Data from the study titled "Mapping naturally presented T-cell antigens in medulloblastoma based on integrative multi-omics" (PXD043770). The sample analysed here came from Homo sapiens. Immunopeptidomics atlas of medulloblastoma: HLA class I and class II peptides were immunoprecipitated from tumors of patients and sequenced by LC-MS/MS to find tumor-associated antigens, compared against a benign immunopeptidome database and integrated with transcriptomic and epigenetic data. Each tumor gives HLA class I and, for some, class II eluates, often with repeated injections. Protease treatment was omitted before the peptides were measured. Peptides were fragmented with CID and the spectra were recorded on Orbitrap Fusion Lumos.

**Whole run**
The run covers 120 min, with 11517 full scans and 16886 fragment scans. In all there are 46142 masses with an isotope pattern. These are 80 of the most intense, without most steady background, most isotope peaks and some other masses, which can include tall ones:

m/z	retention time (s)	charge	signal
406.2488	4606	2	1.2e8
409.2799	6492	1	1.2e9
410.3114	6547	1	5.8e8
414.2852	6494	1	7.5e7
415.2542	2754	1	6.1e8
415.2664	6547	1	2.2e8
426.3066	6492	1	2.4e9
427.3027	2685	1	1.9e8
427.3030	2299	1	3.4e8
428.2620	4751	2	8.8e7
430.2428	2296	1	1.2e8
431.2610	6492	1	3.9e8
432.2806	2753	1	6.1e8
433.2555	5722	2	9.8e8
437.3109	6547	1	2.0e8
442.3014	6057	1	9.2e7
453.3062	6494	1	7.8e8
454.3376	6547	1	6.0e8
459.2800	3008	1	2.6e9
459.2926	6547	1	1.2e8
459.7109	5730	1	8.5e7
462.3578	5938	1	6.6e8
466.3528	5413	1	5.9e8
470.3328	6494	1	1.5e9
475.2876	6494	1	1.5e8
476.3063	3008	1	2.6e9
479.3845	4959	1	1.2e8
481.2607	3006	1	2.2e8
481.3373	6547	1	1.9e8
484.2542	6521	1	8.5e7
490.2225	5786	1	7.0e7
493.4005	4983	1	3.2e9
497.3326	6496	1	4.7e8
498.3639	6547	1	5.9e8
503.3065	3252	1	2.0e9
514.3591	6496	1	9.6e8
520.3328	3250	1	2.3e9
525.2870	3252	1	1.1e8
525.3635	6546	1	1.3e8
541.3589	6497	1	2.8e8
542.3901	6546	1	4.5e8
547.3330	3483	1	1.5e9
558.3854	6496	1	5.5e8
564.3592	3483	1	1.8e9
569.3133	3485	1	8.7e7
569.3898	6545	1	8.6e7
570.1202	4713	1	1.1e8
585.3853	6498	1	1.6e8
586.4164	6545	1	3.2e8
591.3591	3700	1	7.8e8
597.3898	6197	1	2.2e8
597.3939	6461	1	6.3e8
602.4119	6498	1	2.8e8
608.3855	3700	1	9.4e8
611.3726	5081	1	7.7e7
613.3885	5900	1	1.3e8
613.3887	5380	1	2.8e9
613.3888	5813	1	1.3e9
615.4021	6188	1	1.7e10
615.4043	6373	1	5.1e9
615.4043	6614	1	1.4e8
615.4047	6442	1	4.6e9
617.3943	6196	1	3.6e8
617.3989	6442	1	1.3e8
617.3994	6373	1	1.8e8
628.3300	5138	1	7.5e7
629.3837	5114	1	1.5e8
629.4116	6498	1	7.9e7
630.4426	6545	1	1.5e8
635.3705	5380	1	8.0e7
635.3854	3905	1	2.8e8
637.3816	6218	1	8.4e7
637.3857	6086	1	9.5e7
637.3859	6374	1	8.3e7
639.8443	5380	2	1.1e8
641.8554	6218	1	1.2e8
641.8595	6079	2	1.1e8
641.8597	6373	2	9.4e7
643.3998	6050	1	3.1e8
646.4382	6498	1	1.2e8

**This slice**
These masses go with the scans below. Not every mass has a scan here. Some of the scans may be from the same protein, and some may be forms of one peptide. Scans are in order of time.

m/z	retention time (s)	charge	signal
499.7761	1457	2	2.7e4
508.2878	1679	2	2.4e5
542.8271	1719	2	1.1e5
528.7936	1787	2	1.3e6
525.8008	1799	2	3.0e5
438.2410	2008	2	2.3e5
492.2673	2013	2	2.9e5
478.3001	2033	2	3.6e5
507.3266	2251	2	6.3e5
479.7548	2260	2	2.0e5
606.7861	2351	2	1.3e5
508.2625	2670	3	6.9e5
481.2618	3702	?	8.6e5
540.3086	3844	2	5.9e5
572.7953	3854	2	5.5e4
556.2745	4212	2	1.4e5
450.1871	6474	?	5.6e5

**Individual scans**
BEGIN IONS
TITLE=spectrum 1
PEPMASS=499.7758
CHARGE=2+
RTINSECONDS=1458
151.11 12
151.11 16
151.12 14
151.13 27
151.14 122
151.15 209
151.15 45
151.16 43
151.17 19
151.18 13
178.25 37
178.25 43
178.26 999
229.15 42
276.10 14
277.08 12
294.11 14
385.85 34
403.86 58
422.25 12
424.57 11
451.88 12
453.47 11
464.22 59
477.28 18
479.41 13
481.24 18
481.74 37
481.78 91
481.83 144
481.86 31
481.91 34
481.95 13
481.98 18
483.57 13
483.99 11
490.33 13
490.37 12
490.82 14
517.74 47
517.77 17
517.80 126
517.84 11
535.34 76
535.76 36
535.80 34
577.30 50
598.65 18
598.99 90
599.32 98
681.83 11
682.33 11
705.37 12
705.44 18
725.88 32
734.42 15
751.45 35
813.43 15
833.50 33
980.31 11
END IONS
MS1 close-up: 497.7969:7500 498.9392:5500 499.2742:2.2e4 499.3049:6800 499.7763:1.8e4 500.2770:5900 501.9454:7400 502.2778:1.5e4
Possible sequences:
1) GKHVIGLQM[Oxidation] (good, 90%)
Labelled peaks:
b_5+	535.34
y_4+	464.22
y_5+	577.30
b_8+	833.50
b_7+	705.44
y_7+	813.43
y_2-H2O+	276.10
y_2+	294.11
y_2-NH3+	277.08
b_4+	422.25

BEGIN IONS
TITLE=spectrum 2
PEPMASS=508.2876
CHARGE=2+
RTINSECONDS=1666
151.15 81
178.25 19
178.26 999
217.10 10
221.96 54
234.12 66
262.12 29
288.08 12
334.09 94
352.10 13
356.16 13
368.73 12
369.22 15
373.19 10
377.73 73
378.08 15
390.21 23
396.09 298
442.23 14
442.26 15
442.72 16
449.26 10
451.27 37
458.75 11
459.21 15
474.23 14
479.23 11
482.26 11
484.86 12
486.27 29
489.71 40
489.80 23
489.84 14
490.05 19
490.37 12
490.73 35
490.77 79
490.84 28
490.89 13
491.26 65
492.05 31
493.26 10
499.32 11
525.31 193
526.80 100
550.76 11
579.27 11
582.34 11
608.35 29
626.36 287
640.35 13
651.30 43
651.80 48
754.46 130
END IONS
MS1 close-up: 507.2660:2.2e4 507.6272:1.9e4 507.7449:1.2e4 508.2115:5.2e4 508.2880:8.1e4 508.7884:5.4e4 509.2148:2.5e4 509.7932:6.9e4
Possible sequences:
1) NFKTPRGPV (firm, 98%)
Labelled peaks:
y_6+	626.36
y_5+	525.31
y_7+	754.46
y_7++	377.73
a_2+	234.12
b_4+	491.26
y_8++	451.27
b_2+	262.12
y_6-H2O+	608.35
b_3+	390.21
y_8-H2O++	442.26
y_7-NH3++	369.22
b_4-NH3+	474.23
y_7-H2O++	368.73
b_3-NH3+	373.19

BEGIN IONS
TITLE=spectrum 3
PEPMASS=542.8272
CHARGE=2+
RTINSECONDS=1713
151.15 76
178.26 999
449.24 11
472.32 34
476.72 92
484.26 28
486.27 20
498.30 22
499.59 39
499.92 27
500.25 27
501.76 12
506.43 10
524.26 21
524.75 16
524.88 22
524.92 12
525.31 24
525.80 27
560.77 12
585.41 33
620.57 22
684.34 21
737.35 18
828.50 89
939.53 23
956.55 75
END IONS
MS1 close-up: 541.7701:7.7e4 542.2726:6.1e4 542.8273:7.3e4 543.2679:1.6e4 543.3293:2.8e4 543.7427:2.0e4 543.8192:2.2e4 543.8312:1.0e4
Possible sequences:
1) KQNEIILRA (firm, 99%)
Labelled peaks:
y_7+	828.50
y_8+	956.55
y_4+	472.32
y_5+	585.41
b_4+	500.25
y_8-NH3+	939.53
b_8++	498.30

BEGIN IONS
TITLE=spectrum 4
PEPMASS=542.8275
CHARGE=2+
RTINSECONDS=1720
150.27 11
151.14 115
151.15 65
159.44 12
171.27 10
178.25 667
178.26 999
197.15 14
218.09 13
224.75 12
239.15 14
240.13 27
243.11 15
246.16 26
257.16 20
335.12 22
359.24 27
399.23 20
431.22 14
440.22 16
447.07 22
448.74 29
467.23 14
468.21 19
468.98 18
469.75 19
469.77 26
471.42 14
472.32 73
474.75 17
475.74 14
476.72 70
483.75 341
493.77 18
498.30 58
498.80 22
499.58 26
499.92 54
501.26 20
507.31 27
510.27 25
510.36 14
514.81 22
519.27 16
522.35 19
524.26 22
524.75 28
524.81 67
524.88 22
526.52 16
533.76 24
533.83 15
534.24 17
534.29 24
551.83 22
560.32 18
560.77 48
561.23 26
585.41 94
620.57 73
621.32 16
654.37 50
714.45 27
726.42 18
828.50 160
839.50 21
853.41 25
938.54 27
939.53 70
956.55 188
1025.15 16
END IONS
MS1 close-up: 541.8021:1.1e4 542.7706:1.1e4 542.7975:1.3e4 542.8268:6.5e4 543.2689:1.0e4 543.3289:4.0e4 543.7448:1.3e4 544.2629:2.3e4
Same precursor as scan 3 and at about the same time. Recurring here: that scan's b_8++, y_4+, y_5+, y_7+ and y_8+.
Possible sequences:
1) KQNEIILRA (firm, 99%)
Labelled peaks:
y_8+	956.55
y_7+	828.50
y_5+	585.41
y_4+	472.32
y_8-NH3+	939.53
b_8++	498.30
y_8-H2O+	938.54
y_6+	714.45
b_2-NH3+	240.13
y_3+	359.24
y_8-H2O++	469.77
y_2+	246.16
b_7+	839.50
b_2+	257.16
b_6+	726.42
precursor-H2O++	533.83
b_2-H2O+	239.15

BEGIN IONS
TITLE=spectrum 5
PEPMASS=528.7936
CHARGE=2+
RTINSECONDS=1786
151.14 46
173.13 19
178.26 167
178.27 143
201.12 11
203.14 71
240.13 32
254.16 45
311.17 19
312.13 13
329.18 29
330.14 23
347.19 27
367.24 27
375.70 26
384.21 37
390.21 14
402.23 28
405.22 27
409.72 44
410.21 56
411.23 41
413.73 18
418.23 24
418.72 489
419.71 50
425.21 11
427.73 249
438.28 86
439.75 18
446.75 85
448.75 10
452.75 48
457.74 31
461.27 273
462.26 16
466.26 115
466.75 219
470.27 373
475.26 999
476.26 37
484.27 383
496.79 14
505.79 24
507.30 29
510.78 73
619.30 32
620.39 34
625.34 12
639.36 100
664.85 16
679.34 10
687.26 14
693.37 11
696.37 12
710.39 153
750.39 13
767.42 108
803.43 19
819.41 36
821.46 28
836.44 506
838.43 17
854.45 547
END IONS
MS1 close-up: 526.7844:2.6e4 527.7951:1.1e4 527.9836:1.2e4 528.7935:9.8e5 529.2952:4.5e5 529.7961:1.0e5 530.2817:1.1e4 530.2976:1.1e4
Possible sequences:
1) PRIASNAGSIA (firm, 99%)
Labelled peaks:
b_10-H2O++	475.26
b_9+	854.45
b_9-H2O+	836.44
b_9-H2O++	418.72
b_10++	484.27
b_9++	427.73
b_7+	710.39
b_8+	767.42
b_6+	639.36
b_4+	438.28
y_2+	203.14
b_2+	254.16
b_8++	384.21
y_7+	619.30
y_4-H2O+	329.18
b_5-H2O+	507.30
y_4+	347.19
b_3+	367.24
b_8-NH3++	375.70
y_5+	418.23
SNAG internal	330.14
y_9+	803.43
SI-CO internal	173.13
b_8-NH3+	750.39
b_7-NH3+	693.37
SI internal	201.12

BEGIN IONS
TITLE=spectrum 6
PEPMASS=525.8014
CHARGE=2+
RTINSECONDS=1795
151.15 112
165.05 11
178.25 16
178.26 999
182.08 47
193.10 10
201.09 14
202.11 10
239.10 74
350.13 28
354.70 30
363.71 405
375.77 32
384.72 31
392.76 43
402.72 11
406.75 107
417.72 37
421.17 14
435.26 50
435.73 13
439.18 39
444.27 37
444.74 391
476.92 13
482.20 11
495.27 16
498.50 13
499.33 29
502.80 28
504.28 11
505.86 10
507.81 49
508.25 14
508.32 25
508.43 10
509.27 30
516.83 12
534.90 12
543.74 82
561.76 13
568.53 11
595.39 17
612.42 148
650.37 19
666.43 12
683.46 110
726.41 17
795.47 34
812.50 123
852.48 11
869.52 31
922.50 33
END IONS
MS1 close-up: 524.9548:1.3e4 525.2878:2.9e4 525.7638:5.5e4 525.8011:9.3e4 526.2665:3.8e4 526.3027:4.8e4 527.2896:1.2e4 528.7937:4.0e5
Possible sequences:
1) KRTLIAEGY (firm, 99%)
Labelled peaks:
b_5+	612.42
b_7+	812.50
b_6+	683.46
b_7++	406.75
y_2+	239.10
b_8++	435.26
y_1+	182.08
y_4+	439.18
b_7-NH3+	795.47
y_8+	922.50
b_8+	869.52
b_4+	499.33
y_3-H2O+	350.13
b_5-NH3+	595.39
y_4-H2O+	421.17
b_6-NH3+	666.43

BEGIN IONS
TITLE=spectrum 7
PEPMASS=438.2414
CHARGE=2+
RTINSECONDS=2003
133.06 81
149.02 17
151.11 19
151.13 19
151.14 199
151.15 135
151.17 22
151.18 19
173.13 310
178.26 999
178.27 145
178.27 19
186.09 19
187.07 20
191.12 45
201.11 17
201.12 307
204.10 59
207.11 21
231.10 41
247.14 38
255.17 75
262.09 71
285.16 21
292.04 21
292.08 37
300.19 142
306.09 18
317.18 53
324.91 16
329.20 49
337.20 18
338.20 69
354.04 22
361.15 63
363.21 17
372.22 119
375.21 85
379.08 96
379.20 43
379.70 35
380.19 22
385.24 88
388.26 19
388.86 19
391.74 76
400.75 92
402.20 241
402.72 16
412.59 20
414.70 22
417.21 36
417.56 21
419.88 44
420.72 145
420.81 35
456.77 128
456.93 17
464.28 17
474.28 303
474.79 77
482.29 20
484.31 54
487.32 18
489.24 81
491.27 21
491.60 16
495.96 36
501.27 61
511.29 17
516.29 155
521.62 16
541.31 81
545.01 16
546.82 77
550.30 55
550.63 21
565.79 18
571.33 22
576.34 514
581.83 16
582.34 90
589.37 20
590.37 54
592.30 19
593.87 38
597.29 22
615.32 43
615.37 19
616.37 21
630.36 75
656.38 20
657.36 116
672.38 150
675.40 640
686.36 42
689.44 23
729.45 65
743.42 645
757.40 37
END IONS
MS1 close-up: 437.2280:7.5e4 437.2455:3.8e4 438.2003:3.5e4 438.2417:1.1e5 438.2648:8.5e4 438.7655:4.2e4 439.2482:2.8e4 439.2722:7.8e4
Possible sequences:
1) AFRVPTAN (firm, 99%)
Labelled peaks:
b_7+	743.42
b_4+	474.28
y_4+	402.20
b_6+	672.38
b_7++	372.22
y_6+	657.36
b_3+	375.21
y_1+	133.06
y_5+	501.27
y_2+	204.10
a_2+	191.12
b_5+	571.33
y_2-NH3+	187.07
y_2-H2O+	186.09
b_7-H2O++	363.21
y_7++	402.72

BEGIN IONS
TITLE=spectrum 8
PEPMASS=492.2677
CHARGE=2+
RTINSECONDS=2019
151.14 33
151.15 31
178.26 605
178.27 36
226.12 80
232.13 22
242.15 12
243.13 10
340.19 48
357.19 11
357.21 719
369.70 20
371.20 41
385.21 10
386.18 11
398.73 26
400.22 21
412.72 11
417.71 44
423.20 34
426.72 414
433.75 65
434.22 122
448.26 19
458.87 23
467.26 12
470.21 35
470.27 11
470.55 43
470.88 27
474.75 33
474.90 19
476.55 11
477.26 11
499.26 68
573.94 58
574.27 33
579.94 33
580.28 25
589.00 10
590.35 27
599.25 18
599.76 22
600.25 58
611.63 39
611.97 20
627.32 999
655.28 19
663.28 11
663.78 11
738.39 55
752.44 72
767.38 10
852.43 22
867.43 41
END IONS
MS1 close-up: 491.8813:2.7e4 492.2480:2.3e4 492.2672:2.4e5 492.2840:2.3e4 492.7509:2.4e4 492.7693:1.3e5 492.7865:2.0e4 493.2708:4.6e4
Possible sequences:
1) GRGDIQPQL (good, 95%)
Labelled peaks:
b_6+	627.32
y_3+	357.21
b_8++	426.72
QP internal	226.12
b_5+	499.26
y_3-NH3+	340.19
b_8-H2O++	417.71
b_8+	852.43
y_4-H2O+	467.26
y_2-H2O+	242.15
b_4+	386.18
y_2-NH3+	243.13

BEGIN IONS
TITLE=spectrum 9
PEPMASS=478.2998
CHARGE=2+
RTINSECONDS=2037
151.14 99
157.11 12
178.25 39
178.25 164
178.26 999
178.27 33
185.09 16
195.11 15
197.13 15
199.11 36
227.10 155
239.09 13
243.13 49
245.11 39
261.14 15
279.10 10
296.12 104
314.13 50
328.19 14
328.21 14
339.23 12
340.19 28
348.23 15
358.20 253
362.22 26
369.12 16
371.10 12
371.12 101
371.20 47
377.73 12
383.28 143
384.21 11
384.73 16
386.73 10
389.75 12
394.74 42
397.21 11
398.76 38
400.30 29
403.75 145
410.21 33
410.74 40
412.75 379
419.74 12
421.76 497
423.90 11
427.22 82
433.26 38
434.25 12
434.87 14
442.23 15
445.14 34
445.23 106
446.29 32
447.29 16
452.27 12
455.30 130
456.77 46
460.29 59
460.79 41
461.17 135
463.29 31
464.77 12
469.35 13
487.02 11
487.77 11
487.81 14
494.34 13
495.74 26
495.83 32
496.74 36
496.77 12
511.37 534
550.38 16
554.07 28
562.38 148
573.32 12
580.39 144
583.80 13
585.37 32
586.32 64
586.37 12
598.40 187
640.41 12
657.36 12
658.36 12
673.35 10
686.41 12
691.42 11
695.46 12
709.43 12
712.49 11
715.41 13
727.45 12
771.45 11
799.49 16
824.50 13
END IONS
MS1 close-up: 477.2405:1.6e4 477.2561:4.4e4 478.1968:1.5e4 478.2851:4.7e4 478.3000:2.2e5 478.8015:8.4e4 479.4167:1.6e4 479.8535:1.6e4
Possible sequences:
1) RILKSPEI (firm, 99%)
Labelled peaks:
b_4+	511.37
b_7++	412.75
y_3+	358.20
b_5+	598.40
b_7-H2O++	403.75
b_5-H2O+	580.39
b_3+	383.28
y_4+	445.23
SPE-H2O internal	296.12
y_4-H2O+	427.22
SPE internal	314.13
y_2-H2O+	243.13
y_3-H2O+	340.19
y_7+	799.49
b_6++	348.23
y_2+	261.14
KSPE internal	442.23
b_4-NH3+	494.34
b_7+	824.50
b_6-H2O++	339.23
y_5+	573.32
y_6+	686.41
b_6+	695.46

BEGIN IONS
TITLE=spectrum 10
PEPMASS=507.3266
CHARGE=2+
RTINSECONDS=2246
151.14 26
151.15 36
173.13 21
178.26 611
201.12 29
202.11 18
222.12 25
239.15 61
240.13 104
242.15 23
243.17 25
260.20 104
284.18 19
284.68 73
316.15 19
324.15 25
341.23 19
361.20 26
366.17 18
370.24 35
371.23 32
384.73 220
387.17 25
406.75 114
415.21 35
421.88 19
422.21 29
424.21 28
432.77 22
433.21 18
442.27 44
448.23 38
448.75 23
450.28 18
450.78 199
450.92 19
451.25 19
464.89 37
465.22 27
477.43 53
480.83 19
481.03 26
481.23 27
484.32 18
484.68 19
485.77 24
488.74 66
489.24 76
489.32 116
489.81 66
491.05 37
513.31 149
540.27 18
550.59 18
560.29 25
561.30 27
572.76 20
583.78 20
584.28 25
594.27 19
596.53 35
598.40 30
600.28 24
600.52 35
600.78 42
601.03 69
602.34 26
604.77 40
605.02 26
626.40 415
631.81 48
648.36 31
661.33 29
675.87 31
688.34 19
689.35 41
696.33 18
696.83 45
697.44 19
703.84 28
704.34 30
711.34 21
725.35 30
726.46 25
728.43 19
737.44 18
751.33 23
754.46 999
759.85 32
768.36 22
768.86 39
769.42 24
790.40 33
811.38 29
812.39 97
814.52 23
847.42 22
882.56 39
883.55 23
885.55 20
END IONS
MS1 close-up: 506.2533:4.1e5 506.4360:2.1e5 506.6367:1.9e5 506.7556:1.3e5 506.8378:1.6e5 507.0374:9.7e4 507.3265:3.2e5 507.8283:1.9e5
Possible sequences:
1) RLATALQKL (firm, 99%)
Labelled peaks:
b_7+	754.46
b_6+	626.40
b_5+	513.31
y_2+	260.20
b_4+	442.27
b_8+	882.56
y_3-H2O+	370.24
y_3-NH3+	371.23
a_6+	598.40
y_2-NH3+	243.17
a_7+	726.46
b_8-H2O++	432.77
b_3+	341.23
b_7-NH3+	737.44

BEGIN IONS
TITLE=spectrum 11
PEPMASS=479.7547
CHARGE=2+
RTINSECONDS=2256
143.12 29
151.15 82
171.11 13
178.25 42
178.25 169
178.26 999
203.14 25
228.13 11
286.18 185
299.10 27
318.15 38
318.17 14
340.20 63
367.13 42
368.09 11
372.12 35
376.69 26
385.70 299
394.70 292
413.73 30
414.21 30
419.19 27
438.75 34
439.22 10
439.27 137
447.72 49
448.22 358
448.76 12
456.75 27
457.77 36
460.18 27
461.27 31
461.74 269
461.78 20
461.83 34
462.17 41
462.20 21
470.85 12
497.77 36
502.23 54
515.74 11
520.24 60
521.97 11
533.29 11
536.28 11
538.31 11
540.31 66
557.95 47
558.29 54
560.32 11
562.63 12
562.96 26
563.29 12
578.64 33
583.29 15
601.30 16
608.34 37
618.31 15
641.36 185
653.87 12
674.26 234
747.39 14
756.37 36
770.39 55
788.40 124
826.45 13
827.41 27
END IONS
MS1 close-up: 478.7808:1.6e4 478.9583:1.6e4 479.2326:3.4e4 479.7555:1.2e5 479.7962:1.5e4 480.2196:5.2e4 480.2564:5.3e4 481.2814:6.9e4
Possible sequences:
1) GLM[Oxidation]TTVHAI (firm, 99%)
Labelled peaks:
y_7-H2O++	385.70
y_7++	394.70
y_6+	641.36
y_4+	439.27
y_7+	788.40
y_5+	540.31
y_3+	340.20
b_5+	520.24
y_7-H2O+	770.39
b_5-H2O+	502.23
b_3+	318.15
b_7+	756.37
b_8++	414.21
a_2+	143.12
b_8+	827.41
b_4+	419.19
y_2+	203.14
b_6-H2O+	601.30
b_2+	171.11

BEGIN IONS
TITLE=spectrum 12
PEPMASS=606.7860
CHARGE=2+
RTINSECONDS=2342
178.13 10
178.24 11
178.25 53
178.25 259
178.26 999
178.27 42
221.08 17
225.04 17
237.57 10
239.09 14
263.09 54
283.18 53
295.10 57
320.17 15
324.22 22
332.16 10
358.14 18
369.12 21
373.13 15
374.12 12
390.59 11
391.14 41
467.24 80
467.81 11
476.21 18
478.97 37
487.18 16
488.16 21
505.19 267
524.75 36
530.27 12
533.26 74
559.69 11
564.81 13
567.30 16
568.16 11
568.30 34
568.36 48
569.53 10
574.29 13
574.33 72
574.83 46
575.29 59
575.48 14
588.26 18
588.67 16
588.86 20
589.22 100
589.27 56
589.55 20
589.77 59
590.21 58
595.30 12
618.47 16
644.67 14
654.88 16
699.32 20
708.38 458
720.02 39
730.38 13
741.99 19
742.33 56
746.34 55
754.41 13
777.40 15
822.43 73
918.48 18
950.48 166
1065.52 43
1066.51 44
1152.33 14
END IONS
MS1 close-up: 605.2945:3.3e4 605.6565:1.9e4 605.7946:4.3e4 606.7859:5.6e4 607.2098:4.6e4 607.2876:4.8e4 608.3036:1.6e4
Possible sequences:
1) RYFQINQDE (firm, 99%)
Labelled peaks:
b_5+	708.38
y_4+	505.19
b_7+	950.48
b_3+	467.24
b_8++	533.26
b_6+	822.43
y_6+	746.34
y_2+	263.09
b_8+	1065.52
y_3+	391.14
b_8-NH3++	524.75
y_4-NH3+	488.16
NQD internal	358.14
y_4-H2O+	487.18
b_2+	320.17
y_3-H2O+	373.13
y_3-NH3+	374.12
b_4+	595.30

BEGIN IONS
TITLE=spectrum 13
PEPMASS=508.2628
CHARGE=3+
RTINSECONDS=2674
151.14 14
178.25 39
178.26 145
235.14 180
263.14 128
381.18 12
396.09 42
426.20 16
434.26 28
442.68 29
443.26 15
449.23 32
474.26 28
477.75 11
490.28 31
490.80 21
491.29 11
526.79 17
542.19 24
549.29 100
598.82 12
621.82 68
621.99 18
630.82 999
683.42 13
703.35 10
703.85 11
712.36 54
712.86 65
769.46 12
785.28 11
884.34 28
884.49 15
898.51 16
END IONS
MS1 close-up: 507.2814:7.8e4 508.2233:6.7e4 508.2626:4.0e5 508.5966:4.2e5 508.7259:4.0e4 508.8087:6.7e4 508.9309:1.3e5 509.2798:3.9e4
Possible sequences:
1) VYYTVPLVRHM[Oxidation]E (good, 90%)
Labelled peaks:
y_10++	630.82
a_2+	235.14
b_2+	263.14
y_9++	549.29
y_10-H2O++	621.82
y_11++ M+1	712.86
y_11++	712.36
y_7++	449.23
b_3+	426.20
y_10-CH4SO++	598.82
y_11-NH3++	703.85
y_11-H2O++	703.35

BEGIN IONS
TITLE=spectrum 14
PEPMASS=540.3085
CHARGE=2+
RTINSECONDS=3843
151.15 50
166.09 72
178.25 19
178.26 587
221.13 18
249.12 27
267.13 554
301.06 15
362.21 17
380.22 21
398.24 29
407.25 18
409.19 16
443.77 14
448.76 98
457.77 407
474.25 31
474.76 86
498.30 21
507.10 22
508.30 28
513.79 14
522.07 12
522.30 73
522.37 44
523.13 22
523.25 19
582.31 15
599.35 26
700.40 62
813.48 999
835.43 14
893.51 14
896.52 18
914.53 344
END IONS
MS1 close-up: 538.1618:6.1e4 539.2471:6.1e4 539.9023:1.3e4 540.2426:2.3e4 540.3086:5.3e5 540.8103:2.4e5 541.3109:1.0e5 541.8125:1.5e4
Possible sequences:
1) RLLDTTITF (firm, 99%)
Labelled peaks:
b_7+	813.48
y_2+	267.13
b_8++	457.77
b_8+	914.53
b_8-H2O++	448.76
y_1+	166.09
b_6+	700.40
b_7-H2O++	398.24
y_2-H2O+	249.12
b_5+	599.35
y_3+	380.22
b_4+	498.30
b_7++	407.25
b_8-H2O+	896.52
y_3-H2O+	362.21
y_5+	582.31

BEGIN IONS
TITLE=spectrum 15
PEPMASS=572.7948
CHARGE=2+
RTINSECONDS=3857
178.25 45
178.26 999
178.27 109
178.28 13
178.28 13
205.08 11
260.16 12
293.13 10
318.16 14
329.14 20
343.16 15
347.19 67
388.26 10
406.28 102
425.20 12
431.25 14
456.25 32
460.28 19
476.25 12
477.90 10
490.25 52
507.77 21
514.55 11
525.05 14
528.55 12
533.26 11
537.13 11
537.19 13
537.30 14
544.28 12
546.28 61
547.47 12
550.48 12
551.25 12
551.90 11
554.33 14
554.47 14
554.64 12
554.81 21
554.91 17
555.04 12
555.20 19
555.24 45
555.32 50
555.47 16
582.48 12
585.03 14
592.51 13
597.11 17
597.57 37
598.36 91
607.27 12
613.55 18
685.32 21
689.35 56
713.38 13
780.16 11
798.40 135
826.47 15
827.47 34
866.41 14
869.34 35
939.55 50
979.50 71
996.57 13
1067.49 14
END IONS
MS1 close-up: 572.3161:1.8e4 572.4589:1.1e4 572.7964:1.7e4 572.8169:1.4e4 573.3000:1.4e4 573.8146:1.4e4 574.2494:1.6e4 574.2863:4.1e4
Possible sequences:
1) DVQINDISLQ (good, 85%)
Labelled peaks:
b_7+	798.40
y_3+	347.19
y_6+	689.35
b_4+	456.25
b_6+	685.32
y_4+	460.28
b_3+	343.16
y_2+	260.16
Likely co-fragmented peptide: NEKILDILGE [z=2] - y_2+ 205.08, y_3+ 318.16, y_5+ 546.28, b_5+ 598.36, b_6+ 713.38, b_7+ 826.47, b_8+ 939.55, b_9+ 996.57

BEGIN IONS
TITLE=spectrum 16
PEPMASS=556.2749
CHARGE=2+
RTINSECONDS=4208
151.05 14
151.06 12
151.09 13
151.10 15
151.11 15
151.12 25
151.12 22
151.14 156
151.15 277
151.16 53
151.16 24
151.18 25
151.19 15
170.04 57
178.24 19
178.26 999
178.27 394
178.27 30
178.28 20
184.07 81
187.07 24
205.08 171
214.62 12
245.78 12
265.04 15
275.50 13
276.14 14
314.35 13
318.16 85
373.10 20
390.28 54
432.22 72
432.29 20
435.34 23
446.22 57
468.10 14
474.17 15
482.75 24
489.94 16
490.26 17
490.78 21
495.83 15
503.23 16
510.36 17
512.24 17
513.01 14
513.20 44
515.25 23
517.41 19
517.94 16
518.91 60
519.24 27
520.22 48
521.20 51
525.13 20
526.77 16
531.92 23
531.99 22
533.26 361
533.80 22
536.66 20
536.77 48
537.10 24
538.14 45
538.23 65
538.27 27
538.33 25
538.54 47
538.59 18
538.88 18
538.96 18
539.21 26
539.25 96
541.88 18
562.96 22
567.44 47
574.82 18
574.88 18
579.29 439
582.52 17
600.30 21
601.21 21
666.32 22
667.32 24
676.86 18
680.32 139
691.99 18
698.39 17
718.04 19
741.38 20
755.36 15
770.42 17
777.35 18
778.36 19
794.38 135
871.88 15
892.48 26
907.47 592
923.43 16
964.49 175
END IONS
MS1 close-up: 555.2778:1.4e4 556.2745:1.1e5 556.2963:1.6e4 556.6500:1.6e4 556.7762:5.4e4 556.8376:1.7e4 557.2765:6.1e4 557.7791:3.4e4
Possible sequences:
1) AVGGFFSQIGE (firm, 99%)
Labelled peaks:
b_9+	907.47
b_6+	579.29
y_5+	533.26
b_10+	964.49
y_2+	205.08
y_6+	680.32
b_8+	794.38
y_3+	318.16
b_5+	432.22
y_4+	446.22
y_2-H2O+	187.07
y_5-H2O+	515.25
b_7+	666.32
b_8-NH3+	777.35
y_9-H2O+	923.43

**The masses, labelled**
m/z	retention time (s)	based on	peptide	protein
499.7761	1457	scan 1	GKHVIGLQM[Oxidation]	TAGLN
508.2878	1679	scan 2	NFKTPRGPV	RPS17
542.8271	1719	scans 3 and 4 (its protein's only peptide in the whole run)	KQNEIILRA	SLFN5 (rests on one peptide)
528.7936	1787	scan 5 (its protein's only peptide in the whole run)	PRIASNAGSIA	RPL23 (rests on one peptide)
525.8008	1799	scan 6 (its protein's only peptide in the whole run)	KRTLIAEGY	CREB3L2 (or a close relative) (rests on one peptide)
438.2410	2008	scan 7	AFRVPTAN	GAPDH
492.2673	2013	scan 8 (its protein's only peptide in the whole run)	GRGDIQPQL	MTSS1 (rests on one peptide)
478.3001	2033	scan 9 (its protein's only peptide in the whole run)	RILKSPEI	RPL4 (rests on one peptide)
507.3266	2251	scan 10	RLATALQKL	TPM4 (or a close relative)
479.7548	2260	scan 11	GLM[Oxidation]TTVHAI	GAPDH
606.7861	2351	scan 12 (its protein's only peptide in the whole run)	RYFQINQDE	RPL22 (rests on one peptide)
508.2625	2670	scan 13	VYYTVPLVRHM[Oxidation]E	NIPSNAP1
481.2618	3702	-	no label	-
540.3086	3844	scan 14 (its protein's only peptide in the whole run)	RLLDTTITF	EMC1 (rests on one peptide)
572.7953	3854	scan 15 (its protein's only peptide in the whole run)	DVQINDISLQ	RPS5 (rests on one peptide)
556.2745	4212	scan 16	AVGGFFSQIGE	NIPSNAP1
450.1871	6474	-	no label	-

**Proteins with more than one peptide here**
- Scans 7 and 11: 2 peptides of Glyceraldehyde-3-phosphate dehydrogenase (GAPDH, P04406). These scans cover residues 173-181 and 232-239 of its 335 residues.
- Scans 13 and 16: 2 peptides of Protein NipSnap homolog 1 (NIPSNAP1, Q9BPW8). These scans cover residues 217-227 and 260-271 of its 284 residues.